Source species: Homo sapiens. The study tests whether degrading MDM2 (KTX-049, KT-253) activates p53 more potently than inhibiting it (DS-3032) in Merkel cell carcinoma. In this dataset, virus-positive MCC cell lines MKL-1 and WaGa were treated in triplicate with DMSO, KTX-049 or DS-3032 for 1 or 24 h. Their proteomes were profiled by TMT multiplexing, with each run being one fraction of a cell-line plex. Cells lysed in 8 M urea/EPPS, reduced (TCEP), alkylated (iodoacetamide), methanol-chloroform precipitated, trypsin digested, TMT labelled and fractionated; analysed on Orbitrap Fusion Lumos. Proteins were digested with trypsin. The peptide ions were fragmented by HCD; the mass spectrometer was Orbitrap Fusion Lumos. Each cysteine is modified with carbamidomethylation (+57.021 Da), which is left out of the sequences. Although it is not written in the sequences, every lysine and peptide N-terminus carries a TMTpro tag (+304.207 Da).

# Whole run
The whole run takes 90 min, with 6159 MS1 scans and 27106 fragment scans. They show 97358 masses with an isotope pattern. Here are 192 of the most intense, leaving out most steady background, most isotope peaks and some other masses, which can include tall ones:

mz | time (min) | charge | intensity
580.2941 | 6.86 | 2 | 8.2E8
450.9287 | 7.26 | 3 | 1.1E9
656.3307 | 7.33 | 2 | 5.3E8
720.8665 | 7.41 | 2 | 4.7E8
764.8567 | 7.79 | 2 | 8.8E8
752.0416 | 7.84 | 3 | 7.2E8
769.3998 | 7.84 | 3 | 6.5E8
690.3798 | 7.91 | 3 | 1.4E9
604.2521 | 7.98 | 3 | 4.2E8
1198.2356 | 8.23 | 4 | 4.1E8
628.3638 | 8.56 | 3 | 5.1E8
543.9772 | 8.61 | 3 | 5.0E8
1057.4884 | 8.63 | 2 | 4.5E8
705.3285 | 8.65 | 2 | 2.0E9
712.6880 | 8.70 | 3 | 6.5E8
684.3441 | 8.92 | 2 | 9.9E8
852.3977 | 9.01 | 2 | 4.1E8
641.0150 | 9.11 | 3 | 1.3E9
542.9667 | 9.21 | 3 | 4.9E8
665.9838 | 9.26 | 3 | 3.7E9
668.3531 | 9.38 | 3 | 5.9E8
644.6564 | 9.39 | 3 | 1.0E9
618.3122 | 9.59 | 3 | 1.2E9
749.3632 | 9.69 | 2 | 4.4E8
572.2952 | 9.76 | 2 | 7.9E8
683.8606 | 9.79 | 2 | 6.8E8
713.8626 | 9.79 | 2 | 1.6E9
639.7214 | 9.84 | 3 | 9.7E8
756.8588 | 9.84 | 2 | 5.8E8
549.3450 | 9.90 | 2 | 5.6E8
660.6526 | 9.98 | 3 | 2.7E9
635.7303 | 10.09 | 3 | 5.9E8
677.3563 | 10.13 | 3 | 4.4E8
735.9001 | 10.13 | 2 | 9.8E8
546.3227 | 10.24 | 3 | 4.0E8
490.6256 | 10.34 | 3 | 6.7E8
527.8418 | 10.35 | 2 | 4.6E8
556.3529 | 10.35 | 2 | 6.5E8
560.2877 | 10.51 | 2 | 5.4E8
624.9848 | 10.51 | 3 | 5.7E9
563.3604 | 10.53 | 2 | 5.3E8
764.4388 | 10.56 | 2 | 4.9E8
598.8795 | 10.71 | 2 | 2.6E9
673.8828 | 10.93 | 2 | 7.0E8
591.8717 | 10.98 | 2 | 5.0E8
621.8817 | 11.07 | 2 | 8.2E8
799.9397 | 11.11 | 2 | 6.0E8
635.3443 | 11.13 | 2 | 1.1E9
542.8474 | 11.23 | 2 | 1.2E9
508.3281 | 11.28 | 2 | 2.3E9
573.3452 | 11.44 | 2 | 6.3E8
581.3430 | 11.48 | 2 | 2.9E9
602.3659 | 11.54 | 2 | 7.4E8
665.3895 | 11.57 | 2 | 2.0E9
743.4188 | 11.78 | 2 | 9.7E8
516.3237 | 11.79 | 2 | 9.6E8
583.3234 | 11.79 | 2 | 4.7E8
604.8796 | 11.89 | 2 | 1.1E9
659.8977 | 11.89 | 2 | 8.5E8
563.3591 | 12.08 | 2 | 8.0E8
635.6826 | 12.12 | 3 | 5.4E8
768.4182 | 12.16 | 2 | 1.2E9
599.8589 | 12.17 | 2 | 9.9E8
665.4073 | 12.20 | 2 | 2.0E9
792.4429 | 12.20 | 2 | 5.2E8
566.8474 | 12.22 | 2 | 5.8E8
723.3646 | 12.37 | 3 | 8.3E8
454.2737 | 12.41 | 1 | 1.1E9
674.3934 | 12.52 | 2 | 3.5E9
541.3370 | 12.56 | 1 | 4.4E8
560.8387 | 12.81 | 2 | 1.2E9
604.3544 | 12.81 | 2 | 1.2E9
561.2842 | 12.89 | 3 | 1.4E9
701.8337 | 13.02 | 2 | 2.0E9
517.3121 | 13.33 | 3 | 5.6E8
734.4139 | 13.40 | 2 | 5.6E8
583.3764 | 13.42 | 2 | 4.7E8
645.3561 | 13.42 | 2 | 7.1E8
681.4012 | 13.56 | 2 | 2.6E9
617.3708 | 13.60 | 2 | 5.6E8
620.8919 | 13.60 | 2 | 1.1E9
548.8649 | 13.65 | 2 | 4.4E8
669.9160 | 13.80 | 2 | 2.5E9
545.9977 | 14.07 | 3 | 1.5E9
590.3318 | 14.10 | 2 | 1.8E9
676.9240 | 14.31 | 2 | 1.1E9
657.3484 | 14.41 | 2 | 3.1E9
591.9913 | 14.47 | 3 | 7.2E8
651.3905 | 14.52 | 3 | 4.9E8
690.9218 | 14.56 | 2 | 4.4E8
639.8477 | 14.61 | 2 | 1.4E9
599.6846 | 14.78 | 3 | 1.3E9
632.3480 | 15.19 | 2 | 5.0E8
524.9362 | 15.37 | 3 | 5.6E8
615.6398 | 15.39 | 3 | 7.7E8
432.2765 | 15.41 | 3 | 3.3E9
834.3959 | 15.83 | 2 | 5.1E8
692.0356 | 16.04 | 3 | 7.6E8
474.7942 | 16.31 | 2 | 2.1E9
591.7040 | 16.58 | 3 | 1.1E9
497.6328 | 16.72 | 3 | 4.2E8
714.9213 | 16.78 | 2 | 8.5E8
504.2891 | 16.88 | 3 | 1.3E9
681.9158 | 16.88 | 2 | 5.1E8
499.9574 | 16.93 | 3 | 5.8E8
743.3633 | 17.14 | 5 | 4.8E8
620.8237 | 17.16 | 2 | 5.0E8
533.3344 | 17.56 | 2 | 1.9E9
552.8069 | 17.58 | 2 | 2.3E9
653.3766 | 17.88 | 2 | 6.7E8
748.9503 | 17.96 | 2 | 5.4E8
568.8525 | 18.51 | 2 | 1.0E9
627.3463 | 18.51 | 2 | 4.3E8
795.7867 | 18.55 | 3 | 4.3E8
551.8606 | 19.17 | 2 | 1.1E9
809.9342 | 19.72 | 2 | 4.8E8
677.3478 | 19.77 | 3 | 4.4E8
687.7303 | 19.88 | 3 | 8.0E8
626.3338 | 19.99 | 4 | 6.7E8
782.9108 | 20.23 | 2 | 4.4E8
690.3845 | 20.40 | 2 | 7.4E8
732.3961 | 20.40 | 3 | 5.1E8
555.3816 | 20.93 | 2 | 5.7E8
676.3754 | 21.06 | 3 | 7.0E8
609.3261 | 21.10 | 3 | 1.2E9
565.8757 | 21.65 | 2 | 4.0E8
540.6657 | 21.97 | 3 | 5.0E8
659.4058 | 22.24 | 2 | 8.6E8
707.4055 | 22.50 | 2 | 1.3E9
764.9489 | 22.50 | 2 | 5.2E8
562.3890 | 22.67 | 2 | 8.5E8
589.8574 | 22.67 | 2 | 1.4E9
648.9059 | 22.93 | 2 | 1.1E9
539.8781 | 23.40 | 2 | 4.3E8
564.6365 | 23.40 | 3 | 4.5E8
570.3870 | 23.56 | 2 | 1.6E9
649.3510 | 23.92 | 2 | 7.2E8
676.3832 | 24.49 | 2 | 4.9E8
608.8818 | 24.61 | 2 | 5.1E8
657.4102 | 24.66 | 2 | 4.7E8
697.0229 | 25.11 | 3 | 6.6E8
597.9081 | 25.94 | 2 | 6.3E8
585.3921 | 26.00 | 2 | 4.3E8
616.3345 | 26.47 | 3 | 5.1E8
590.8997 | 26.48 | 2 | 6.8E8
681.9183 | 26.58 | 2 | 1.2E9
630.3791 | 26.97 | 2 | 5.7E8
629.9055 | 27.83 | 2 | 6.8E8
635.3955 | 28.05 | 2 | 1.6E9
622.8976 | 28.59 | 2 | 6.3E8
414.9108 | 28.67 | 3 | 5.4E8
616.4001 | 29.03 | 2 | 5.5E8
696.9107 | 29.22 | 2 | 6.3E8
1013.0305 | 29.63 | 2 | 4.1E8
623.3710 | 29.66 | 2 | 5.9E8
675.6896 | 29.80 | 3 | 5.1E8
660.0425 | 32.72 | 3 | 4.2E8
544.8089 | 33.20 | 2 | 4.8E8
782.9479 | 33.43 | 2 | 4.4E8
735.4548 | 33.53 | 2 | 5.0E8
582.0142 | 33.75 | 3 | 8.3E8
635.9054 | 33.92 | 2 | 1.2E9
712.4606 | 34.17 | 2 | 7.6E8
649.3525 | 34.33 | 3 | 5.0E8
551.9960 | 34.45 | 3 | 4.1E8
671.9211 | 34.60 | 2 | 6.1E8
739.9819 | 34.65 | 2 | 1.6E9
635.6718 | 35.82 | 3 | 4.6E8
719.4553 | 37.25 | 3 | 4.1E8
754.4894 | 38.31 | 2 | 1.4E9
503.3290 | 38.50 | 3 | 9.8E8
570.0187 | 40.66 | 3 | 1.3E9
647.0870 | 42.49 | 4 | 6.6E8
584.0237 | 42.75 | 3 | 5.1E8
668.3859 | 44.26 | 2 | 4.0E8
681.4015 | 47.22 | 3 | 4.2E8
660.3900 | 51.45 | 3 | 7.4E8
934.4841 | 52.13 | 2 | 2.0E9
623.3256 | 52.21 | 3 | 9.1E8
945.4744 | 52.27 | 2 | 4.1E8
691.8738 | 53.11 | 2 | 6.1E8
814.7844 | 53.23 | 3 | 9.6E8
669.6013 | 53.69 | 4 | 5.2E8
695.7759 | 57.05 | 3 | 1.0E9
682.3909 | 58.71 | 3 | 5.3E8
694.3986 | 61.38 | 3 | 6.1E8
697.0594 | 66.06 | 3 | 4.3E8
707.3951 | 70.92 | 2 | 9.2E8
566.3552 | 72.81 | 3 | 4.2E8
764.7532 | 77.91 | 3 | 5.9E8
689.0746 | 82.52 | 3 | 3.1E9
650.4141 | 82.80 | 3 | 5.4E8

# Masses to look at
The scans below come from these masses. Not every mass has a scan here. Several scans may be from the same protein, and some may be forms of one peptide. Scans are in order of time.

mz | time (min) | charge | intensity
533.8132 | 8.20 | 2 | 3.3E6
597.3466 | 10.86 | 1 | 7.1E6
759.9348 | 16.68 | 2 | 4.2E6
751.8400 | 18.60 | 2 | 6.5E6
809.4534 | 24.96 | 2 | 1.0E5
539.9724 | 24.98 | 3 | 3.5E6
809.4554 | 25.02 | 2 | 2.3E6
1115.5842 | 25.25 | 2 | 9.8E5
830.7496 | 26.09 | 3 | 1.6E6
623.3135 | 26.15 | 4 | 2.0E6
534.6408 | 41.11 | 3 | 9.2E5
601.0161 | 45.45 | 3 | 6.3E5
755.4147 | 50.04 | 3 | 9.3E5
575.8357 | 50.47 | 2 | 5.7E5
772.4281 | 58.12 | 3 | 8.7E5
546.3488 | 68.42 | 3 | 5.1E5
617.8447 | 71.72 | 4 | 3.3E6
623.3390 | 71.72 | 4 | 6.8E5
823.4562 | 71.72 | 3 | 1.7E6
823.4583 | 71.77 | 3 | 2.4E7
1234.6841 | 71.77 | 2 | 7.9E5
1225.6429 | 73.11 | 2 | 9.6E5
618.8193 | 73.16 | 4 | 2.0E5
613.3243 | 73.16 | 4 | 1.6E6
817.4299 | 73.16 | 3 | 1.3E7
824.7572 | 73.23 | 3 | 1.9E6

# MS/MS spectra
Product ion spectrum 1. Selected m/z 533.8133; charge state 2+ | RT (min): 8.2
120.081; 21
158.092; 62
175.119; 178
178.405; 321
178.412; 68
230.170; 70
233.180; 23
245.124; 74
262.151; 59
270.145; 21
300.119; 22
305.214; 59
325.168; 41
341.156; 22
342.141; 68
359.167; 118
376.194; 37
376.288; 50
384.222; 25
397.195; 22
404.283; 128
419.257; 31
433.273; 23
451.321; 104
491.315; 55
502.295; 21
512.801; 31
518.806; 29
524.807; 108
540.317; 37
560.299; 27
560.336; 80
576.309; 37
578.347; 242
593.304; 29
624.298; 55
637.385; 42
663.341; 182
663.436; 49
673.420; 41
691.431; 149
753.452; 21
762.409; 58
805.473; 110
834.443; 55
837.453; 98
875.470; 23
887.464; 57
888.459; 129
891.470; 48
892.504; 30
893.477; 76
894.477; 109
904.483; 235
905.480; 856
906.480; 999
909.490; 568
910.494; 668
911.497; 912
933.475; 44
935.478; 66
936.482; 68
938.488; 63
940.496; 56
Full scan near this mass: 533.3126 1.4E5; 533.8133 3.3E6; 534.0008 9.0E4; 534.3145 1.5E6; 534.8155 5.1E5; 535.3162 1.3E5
Best candidate: VSSINSR (very strong)
Labelled peaks:
158.09 y1-17
175.12 y1
245.12 y2-17
262.15 y2
305.21 intact tag
359.17 y3-17
376.19 y3
376.29 a1
404.28 b1
491.32 b2
524.81 p-18^2
560.34 b3-18
576.31 y5
578.35 b3
663.34 y6
663.44 a4
673.42 b4-18
691.43 b4
805.47 b5
875.47 b6-17
892.50 b6

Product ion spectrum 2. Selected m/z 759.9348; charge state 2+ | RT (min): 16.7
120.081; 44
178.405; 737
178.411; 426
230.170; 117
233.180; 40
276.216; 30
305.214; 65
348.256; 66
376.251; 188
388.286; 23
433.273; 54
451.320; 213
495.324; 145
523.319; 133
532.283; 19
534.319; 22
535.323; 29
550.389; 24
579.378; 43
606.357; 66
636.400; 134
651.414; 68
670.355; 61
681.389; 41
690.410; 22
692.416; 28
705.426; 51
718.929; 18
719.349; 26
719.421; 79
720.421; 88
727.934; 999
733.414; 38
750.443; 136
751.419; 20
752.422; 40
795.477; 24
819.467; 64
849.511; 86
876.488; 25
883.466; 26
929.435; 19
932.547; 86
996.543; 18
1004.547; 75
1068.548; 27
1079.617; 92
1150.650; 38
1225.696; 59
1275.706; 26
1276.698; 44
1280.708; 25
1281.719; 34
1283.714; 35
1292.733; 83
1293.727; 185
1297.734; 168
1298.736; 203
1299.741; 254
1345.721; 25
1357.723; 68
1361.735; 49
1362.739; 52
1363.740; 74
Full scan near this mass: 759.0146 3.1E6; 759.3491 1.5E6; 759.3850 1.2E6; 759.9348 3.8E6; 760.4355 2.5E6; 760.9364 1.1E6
Best candidate: AFM(+15.99)VNGQK (very strong)
Labelled peaks:
120.08 F immonium
305.21 intact tag
348.26 a1
376.25 b1
451.32 y1
495.32 a2
523.32 b2
579.38 y2
606.36 b3-64
636.40 y3
670.36 b3
705.43 b4-64
727.93 p-64^2
733.41 y4-17
750.44 y4
751.42 p-17^2
819.47 b5-64
849.51 y5
876.49 b6-64
883.47 b5
932.55 y6-64
996.54 y6
1004.55 b7-64
1068.55 b7
1079.62 y7-64

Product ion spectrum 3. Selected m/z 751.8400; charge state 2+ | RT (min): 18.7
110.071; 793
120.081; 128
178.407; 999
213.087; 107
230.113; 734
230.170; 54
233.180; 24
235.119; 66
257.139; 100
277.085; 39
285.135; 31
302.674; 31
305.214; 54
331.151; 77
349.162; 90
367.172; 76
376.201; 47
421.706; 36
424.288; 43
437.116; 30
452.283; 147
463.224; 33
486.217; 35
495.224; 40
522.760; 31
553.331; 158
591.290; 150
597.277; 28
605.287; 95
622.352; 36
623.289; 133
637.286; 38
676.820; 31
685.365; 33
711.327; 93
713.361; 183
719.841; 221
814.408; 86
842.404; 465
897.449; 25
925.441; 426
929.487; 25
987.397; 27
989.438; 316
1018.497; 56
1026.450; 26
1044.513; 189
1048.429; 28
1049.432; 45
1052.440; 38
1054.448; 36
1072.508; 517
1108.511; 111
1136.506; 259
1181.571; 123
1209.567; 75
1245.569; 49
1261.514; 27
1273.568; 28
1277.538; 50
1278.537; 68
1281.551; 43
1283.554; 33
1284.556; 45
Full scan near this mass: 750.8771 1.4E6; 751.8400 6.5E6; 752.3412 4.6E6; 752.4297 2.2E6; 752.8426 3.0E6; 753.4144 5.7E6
Best candidate: FTCEM(+15.99)FHPN (very strong)
Labelled peaks:
110.07 H immonium
120.08 F immonium
213.09 y2-17
230.11 y2
235.12 int(HP)
257.14 int(FH-28)
277.09 int(EM(+15.99))
285.14 int(FH)
305.21 intact tag
349.16 y3-18
367.17 y3
424.29 a1
437.12 int(CEM(+15.99))
452.28 b1
553.33 b2
597.28 y5-64
637.29 b7^2
685.37 a3
713.36 b3
719.84 p-64^2
814.41 a4
842.40 b4
925.44 b5-64
987.40 y8-64
989.44 b5
1072.51 b6-64
1108.51 a6
1136.51 b6
1209.57 b7-64
1245.57 a7
1273.57 b7

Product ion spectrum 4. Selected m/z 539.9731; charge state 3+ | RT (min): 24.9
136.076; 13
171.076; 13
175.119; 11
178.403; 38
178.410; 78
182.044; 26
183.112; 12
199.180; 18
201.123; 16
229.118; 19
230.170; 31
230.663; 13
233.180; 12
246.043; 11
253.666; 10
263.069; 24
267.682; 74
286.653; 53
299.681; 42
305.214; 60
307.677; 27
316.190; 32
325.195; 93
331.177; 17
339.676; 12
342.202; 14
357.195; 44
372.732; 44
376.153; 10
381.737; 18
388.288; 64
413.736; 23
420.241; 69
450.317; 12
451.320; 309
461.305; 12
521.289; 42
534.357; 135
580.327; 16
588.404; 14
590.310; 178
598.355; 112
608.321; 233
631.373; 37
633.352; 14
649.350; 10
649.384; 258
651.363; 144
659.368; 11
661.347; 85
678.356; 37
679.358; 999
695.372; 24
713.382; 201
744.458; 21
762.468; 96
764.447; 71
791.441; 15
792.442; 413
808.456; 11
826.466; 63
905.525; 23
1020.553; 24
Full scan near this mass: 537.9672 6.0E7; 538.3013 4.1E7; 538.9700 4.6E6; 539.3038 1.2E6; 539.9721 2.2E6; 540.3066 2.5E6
Best candidate: DTSAILDM(+15.99)K (very strong)
Labelled peaks:
201.12 int(LD-28)
229.12 int(LD)
263.07 int(DM(+15.99))
267.68 y2-64^2
299.68 y2^2
305.21 intact tag
325.20 y3-64^2
342.20 int(ILD)
357.20 y3^2
376.15 int(LDM(+15.99))
381.74 y4-64^2
413.74 y4^2
420.24 b1
451.32 y1
521.29 b2
534.36 y2-64
580.33 a3
590.31 b3-18
598.36 y2
608.32 b3
649.38 y3-64
651.36 a4
661.35 b4-18
679.36 b4
695.37 y3-18
713.38 y3
762.47 y4-64
764.45 a5
792.44 b5
808.46 y4-18
826.47 y4
905.53 b6
1020.55 b7

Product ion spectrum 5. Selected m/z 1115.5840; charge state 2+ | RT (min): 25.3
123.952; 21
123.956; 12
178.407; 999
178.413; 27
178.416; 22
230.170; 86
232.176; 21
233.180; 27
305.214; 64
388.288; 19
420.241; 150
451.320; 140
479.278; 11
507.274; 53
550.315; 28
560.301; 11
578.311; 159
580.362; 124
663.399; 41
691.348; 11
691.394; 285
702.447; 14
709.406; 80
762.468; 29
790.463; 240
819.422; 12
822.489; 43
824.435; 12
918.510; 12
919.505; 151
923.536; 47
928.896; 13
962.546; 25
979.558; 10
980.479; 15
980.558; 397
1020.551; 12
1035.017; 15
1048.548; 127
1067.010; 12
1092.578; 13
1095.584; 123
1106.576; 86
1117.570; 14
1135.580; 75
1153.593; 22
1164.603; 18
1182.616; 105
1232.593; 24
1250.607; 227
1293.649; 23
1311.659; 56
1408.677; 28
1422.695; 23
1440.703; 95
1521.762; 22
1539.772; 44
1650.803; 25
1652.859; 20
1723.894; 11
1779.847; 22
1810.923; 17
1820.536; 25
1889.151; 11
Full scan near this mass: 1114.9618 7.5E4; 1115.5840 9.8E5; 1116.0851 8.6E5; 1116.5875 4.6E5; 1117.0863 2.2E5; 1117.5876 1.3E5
Best candidate: DSALVEESNGTLEEK picked at isotope +1 (strong)
Labelled peaks:
305.21 intact tag
420.24 b1
451.32 y1
479.28 a2
507.27 b2
550.32 a3
560.30 b3-18
578.31 b3
580.36 y2
663.40 a4
691.39 b4
709.41 y3
762.47 a5
790.46 b5
822.49 y4
919.51 b6
923.54 y5
962.55 y6-18
980.56 y6
1020.55 a7
1048.55 b7
1106.58 p-17^2
1117.57 b8-18
1135.58 b8
1164.60 y8-17
1232.59 b9-17
1293.65 y9-17
1422.70 y10-17
1521.76 y11-17

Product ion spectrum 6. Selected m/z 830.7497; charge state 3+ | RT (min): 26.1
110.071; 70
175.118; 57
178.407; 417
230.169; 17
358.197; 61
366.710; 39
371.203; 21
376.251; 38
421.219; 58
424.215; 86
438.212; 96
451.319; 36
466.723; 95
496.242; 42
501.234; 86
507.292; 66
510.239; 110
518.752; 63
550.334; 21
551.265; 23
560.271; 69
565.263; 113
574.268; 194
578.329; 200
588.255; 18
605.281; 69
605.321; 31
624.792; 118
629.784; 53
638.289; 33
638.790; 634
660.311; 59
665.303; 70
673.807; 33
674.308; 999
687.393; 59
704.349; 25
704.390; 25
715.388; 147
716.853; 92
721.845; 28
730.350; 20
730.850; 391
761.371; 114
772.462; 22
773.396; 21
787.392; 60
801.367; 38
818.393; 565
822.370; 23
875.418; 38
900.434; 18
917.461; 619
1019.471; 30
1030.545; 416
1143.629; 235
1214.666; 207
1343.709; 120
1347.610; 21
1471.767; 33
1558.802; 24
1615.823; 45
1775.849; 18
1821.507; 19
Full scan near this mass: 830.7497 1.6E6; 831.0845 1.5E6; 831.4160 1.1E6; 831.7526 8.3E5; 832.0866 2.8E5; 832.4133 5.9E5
Best candidate: AMAHCGSQEALIVGGVGCNVR (very strong)
Labelled peaks:
110.07 H immonium
175.12 y1
358.20 b4^2
371.20 y3-17
376.25 b1
438.21 b5^2
466.72 b6^2
501.23 b7-18^2
507.29 b2
510.24 b7^2
550.33 a3
565.26 b8-18^2
574.27 b8^2
578.33 b3
588.26 y5-17
605.28 y5
629.78 b9-18^2
638.79 b9^2
665.30 b10-18^2
674.31 b10^2
687.39 a4
704.35 y6
715.39 b4
721.85 b11-18^2
730.85 b11^2
761.37 y7
787.39 b12^2
801.37 y8-17
818.39 y8
875.42 b5
900.43 y9-17
917.46 y9
1019.47 b7
1030.55 y10
1143.63 y11
1214.67 y12
1343.71 y13
1347.61 b10
1471.77 y14
1558.80 y15
1615.82 y16
1775.85 y17

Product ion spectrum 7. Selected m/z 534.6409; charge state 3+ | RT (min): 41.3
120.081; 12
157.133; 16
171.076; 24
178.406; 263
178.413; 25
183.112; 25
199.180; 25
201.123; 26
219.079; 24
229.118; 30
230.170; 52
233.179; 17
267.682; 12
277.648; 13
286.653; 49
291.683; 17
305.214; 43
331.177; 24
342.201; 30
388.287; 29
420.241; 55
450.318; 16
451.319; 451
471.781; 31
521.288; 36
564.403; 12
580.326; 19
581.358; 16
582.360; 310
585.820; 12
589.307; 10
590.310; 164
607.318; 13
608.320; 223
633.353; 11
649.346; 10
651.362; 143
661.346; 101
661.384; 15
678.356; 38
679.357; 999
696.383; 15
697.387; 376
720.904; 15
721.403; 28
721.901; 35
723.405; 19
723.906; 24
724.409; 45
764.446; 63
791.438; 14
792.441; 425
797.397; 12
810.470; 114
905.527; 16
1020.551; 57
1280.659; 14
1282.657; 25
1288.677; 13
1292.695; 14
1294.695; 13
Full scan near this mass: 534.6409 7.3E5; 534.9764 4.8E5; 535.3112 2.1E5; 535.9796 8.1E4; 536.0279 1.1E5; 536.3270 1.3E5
Against scan 4, this peptide measures about 16.00 Da lighter. Recurring here: scan 4's b1, b2, b3, b4, b5, b6, b7 and y1. Shifted by that mass, divided by the ion's charge: that scan's y2 to 582.36, y2^2 to 291.68, y3 to 697.39, y4 to 810.47.
Best candidate: DTSAILDMK (very strong)
Labelled peaks:
201.12 int(LD-28)
229.12 int(LD)
291.68 y2^2
305.21 intact tag
342.20 int(ILD)
420.24 b1
451.32 y1
521.29 b2
580.33 a3
582.36 y2
590.31 b3-18
608.32 b3
651.36 a4
661.35 b4-18
679.36 b4
697.39 y3
764.45 a5
792.44 b5
810.47 y4
905.53 b6
1020.55 b7

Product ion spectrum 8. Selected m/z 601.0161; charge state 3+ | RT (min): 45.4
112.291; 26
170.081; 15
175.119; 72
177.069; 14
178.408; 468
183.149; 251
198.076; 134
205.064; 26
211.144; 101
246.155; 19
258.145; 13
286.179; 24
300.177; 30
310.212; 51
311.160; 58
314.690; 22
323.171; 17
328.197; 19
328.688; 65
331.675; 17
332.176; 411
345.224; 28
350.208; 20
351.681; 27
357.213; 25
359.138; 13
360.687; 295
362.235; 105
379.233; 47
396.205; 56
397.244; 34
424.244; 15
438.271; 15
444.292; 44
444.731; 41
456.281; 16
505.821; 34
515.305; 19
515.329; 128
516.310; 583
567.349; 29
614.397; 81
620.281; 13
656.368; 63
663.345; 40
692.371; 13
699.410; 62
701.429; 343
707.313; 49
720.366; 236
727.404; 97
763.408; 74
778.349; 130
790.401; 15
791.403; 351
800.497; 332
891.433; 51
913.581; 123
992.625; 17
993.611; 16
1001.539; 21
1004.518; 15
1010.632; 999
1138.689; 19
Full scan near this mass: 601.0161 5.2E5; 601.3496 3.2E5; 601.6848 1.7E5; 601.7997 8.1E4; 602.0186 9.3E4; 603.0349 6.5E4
Best candidate: GPGM(+15.99)GAPLVSVAVVAR (very strong)
Labelled peaks:
175.12 y1
177.07 int(GM(+15.99)-28)
183.15 int(PL-28)
205.06 int(GM(+15.99))
211.14 int(PL)
246.16 y2
258.15 int(SVA)
310.21 int(PLV)
328.20 y3-17
345.22 y3
357.21 int(VSVA)
359.14 int(PGM(+15.99)G)
362.24 b1
397.24 int(PLVS)
444.29 y4
505.82 y10^2
515.33 y5
516.31 b3
567.35 int(PLVSVA)
614.40 y6
656.37 b5-64
663.35 b4
692.37 a5
701.43 y7
720.37 b5
727.40 b6-64
763.41 a6
791.40 b6
800.50 y8
913.58 y9
992.63 y10-18
993.61 y10-17
1001.54 b8
1010.63 y10
1138.69 y12

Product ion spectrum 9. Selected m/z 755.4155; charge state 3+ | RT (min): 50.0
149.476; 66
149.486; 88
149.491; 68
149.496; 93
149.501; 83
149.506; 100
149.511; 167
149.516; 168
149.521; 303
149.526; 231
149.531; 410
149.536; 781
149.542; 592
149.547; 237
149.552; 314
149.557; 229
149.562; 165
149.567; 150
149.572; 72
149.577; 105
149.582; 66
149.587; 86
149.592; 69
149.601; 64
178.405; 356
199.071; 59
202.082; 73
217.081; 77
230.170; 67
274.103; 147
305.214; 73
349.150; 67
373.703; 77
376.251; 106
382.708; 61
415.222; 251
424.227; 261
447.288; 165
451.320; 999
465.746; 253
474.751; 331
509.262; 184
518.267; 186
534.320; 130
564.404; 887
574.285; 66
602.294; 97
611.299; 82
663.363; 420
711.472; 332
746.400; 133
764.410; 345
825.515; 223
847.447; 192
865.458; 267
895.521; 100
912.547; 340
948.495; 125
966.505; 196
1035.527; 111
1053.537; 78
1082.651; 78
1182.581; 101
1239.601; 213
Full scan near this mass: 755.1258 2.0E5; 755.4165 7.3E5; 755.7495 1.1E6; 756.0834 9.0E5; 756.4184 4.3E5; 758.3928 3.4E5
Best candidate: AASETTTSEGLSNFLK (very strong)
Labelled peaks:
199.07 int(SE-18)
202.08 int(SN)
217.08 int(SE)
274.10 int(SEG)
305.21 intact tag
349.15 int(SNF)
376.25 b1
447.29 b2
451.32 y1
534.32 b3
564.40 y2
663.36 b4
711.47 y3
746.40 b5-18
764.41 b5
825.52 y4
847.45 b6-18
865.46 b6
895.52 y5-17
912.55 y5
948.50 b7-18
966.51 b7
1035.53 b8-18
1053.54 b8
1082.65 y7
1182.58 b9
1239.60 b10

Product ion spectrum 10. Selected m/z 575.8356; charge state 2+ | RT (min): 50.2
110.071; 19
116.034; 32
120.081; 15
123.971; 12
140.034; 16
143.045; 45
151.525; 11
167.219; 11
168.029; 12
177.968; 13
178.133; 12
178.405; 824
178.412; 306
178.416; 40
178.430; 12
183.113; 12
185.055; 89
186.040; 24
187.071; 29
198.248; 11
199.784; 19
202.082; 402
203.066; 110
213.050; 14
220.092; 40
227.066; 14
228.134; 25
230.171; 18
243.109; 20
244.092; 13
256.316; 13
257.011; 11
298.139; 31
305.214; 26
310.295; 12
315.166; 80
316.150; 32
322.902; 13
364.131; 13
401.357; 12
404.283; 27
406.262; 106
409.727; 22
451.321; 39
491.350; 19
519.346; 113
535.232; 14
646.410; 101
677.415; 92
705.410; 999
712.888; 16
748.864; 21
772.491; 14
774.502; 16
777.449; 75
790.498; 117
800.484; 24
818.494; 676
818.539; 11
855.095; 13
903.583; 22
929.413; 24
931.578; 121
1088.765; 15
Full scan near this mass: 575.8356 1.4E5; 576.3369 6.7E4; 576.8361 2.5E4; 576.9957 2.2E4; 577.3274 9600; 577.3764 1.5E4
Best candidate: TLGELLNS (strong)
Labelled peaks:
187.07 int(GE)
202.08 y2-18
203.07 y2-17
220.09 y2
228.13 int(LN)
305.21 intact tag
315.17 y3-18
316.15 y3-17
406.26 b1
491.35 a2
519.35 b2
677.42 a4
705.41 b4
790.50 a5
800.48 b5-18
818.49 b5
903.58 a6
931.58 b6

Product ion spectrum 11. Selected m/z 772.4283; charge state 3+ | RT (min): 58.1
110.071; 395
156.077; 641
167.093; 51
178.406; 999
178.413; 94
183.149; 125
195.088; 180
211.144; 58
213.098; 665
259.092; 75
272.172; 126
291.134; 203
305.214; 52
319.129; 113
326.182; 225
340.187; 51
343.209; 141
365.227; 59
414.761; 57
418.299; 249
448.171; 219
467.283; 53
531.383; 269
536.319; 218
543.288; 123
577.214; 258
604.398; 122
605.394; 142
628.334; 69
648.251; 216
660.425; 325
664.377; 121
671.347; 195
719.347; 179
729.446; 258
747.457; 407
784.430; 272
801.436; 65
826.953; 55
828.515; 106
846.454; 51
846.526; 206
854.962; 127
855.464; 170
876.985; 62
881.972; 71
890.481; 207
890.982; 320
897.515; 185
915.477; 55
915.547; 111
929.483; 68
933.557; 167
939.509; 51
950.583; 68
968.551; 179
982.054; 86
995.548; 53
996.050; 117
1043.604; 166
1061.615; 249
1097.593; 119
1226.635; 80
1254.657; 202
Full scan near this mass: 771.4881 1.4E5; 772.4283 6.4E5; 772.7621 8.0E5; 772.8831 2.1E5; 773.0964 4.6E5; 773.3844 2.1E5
Best candidate: LIESVSQPLENHGAPIIGH (very strong)
Labelled peaks:
110.07 H immonium
156.08 y1
183.15 int(PL-28)
195.09 y2-18
211.14 int(PL)
213.10 y2
305.21 intact tag
326.18 y3
340.19 int(PLE)
418.30 b1
531.38 b2
536.32 y5
660.43 b3
664.38 y7
729.45 b4-18
747.46 b4
801.44 y8
828.52 b5-18
846.45 b13-17^2
846.53 b5
854.96 b13^2
855.46 b13^2 isotope
881.97 b14-17^2
890.48 b14^2
890.98 b14^2 isotope
915.48 y9
915.55 b6-18
933.56 b6
995.55 b16^2
996.05 b16^2 isotope
1043.60 b7-18
1061.62 b7
1254.66 y12

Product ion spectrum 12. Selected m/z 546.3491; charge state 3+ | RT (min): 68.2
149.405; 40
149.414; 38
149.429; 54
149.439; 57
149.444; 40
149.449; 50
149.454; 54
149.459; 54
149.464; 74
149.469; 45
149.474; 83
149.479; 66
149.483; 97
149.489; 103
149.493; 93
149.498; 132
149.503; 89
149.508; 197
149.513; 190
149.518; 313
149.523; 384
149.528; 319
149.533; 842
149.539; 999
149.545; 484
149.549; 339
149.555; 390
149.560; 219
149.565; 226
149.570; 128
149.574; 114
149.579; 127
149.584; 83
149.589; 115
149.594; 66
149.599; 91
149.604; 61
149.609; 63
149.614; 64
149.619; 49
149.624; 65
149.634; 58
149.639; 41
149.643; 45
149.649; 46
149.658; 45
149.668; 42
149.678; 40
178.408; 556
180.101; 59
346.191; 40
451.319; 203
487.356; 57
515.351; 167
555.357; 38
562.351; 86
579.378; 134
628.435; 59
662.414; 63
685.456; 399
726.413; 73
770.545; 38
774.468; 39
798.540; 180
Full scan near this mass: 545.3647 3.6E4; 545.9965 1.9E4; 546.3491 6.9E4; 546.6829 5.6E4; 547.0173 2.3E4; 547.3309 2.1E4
Best candidate: PIIGILM(+15.99)QK (strong)
Labelled peaks:
451.32 y1
487.36 a2
515.35 b2
562.35 y2-17
579.38 y2
628.44 b3
662.41 y3-64
685.46 b4
726.41 y3
770.55 a5
798.54 b5

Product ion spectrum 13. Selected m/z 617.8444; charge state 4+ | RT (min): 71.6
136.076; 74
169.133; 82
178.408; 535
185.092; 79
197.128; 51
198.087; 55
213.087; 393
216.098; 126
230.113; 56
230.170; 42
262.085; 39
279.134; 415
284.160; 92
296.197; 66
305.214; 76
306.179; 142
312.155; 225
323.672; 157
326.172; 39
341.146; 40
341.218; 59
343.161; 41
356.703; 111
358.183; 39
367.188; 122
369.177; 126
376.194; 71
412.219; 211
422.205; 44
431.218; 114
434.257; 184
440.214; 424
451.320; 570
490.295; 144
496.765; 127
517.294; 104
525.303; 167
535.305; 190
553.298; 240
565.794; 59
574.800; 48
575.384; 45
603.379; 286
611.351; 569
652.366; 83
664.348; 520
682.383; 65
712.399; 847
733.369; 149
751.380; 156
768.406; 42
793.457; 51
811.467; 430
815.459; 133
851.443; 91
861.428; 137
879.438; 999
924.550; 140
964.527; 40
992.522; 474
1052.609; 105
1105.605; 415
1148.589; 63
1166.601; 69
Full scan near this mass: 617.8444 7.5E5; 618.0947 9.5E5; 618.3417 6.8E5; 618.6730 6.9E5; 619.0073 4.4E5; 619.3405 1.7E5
Best candidate: ETESQLLPDVGAIVTCK (very strong)
Labelled peaks:
185.09 int(PD-28)
198.09 int(SQ-18)
213.09 int(PD)
216.10 int(SQ)
262.09 int(TC)
305.21 intact tag
306.18 y2^2
312.16 int(PDV)
326.17 int(LPD)
341.22 int(VGAI)
343.16 int(DVGA)
356.70 y3^2
369.18 int(PDVG)
434.26 b1
440.21 int(PDVGA)
451.32 y1
517.29 b2-18
535.31 b2
553.30 int(PDVGAI)
611.35 y2
664.35 b3
682.38 y10^2
712.40 y3
733.37 b4-18
751.38 b4
793.46 y4-18
811.47 y4
851.44 a5
861.43 b5-18
879.44 b5
924.55 y5
964.53 a6
992.52 b6
1052.61 y7
1105.61 b7

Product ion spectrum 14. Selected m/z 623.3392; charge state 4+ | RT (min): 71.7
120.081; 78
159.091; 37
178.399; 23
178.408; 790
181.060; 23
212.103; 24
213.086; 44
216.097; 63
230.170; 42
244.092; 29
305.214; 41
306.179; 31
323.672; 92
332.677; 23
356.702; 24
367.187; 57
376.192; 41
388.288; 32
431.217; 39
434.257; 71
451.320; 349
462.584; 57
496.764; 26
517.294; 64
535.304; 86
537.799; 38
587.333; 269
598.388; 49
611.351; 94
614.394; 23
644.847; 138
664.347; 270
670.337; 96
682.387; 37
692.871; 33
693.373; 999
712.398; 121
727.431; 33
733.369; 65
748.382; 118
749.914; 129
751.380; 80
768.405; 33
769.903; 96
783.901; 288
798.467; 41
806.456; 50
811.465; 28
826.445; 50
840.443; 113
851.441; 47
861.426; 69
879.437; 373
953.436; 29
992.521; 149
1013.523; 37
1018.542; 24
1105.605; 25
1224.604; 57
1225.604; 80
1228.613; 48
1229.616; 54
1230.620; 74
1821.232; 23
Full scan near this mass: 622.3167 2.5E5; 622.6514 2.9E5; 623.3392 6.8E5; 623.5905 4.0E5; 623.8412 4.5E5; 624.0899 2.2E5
Best candidate: no peptide assigned

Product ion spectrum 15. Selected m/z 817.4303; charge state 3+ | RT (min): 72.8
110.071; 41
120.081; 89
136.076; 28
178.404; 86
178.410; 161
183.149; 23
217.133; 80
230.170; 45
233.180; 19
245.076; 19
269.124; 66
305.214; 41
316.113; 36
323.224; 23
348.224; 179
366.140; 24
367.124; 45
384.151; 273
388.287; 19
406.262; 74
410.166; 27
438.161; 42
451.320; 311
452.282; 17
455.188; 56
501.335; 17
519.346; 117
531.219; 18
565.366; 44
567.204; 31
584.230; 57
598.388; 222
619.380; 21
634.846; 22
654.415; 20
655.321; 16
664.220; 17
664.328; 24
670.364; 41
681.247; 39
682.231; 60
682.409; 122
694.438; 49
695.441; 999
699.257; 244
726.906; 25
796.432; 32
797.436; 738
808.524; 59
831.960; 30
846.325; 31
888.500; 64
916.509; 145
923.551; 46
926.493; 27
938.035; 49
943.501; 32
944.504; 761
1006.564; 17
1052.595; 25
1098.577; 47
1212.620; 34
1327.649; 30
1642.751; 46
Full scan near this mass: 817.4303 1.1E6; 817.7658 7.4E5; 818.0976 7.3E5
Best candidate: TLYDFPGNDAEDLPFK (very strong)
Labelled peaks:
120.08 F immonium
136.08 Y immonium
245.08 int(ED)
269.12 int(PGN)
305.21 intact tag
316.11 int(DAE)
348.22 y3^2
384.15 int(PGND)
406.26 b1
451.32 y1
455.19 int(PGNDA)
501.34 b2-18
519.35 b2
584.23 int(PGNDAE)
598.39 y2
654.42 a3
682.41 b3
695.44 y3
797.44 b4
808.52 y4
916.51 a5
923.55 y5
926.49 b5-18
944.50 b5
1052.60 y6
1098.58 b7
1212.62 b8
1327.65 b9
1642.75 b12

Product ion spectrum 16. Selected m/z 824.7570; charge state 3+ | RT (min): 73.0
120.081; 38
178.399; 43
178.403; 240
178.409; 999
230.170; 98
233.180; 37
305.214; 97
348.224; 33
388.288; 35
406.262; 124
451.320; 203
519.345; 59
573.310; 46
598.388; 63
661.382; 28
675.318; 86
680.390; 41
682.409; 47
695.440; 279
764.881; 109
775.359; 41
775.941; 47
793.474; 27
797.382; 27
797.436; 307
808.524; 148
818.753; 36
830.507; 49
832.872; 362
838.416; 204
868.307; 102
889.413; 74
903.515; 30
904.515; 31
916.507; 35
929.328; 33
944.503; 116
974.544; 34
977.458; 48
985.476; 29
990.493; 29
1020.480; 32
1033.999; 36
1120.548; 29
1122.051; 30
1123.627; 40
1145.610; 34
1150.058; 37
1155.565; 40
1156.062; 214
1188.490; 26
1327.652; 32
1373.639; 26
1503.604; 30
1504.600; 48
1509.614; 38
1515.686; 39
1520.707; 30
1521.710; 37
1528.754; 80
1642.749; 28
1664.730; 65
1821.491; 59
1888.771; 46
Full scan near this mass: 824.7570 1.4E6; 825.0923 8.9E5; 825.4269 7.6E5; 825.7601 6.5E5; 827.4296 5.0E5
Against scan 15, the neutral mass is about 21.98 Da heavier. The peaks in common include scan 15's b4, b5, b9, y1, y2, y3, y3^2 and y4. Shifted by that mass: that scan's b12 to 1664.73.
Best candidate: TLYDFPGNDAEDLPFK, carrying a sodium ion in place of a proton (+21.982 Da) at an undetermined site (strong)
Labelled peaks:
120.08 F immonium
305.21 intact tag
348.22 y3^2
406.26 b1
451.32 y1
519.35 b2
573.31 y7^2
598.39 y2
682.41 b3
695.44 y3
764.88 y11^2
797.44 b4
808.52 y4
818.75 p-18^3
838.42 y12^2
916.51 a5
944.50 b5
977.46 y14^2
1034.00 y15^2
1145.61 y7
1327.65 b9
1528.75 y11
1664.73 b12

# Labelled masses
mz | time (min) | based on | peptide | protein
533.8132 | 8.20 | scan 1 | VSSINSR | EXOSC1
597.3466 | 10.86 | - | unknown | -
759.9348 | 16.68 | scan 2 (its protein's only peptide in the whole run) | AFM(+15.99)VNGQK | PRC1 (rests on one peptide)
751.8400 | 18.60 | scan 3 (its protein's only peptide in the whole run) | FTCEM(+15.99)FHPN | UBE2G2 (rests on one peptide)
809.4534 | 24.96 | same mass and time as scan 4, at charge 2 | DTSAILDM(+15.99)K | DPH7
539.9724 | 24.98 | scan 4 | DTSAILDM(+15.99)K | DPH7
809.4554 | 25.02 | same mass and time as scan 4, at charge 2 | DTSAILDM(+15.99)K | DPH7
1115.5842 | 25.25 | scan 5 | DSALVEESNGTLEEK picked at isotope +1 | TRMT6
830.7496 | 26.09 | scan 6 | AMAHCGSQEALIVGGVGCNVR | OSGEP
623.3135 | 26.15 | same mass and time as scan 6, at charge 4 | AMAHCGSQEALIVGGVGCNVR | OSGEP
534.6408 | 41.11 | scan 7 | DTSAILDMK | DPH7
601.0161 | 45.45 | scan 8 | GPGM(+15.99)GAPLVSVAVVAR | OSGEP
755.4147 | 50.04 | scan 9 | AASETTTSEGLSNFLK | KANSL1
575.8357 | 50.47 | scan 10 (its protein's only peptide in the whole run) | TLGELLNS | NCAPG2 (rests on one peptide)
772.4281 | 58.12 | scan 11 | LIESVSQPLENHGAPIIGH | KANSL1
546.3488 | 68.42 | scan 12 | PIIGILM(+15.99)QK | GGH
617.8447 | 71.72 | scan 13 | ETESQLLPDVGAIVTCK | EXOSC1
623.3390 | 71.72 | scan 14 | unknown | -
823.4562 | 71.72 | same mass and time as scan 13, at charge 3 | ETESQLLPDVGAIVTCK | EXOSC1
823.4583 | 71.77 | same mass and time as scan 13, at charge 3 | ETESQLLPDVGAIVTCK | EXOSC1
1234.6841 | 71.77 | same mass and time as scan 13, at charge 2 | ETESQLLPDVGAIVTCK | EXOSC1
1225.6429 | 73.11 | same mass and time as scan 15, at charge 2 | TLYDFPGNDAEDLPFK | CRKL
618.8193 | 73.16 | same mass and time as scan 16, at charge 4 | TLYDFPGNDAEDLPFK + a sodium ion in place of a proton (+21.982 Da) (site open) | CRKL
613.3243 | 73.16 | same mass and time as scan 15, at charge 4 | TLYDFPGNDAEDLPFK | CRKL
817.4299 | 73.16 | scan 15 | TLYDFPGNDAEDLPFK | CRKL
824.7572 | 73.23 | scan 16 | TLYDFPGNDAEDLPFK, carrying a sodium ion in place of a proton (+21.982 Da) at an undetermined site | CRKL

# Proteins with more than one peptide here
- Scans 1 and 13: 2 peptides of Exosome complex component CSL4 (EXOSC1, Q9Y3B2). These scans cover residues 58-81 of its 195 residues.
- Scans 6 and 8: 2 peptides of tRNA N6-adenosine threonylcarbamoyltransferase (OSGEP, Q9NPF4). These scans cover residues 79-94 and 248-268 of its 335 residues.
- Scans 9 and 11: 2 peptides of KAT8 regulatory NSL complex subunit 1 (KANSL1, Q7Z3B3). These scans cover residues 357-372 and 511-529 of its 1105 residues.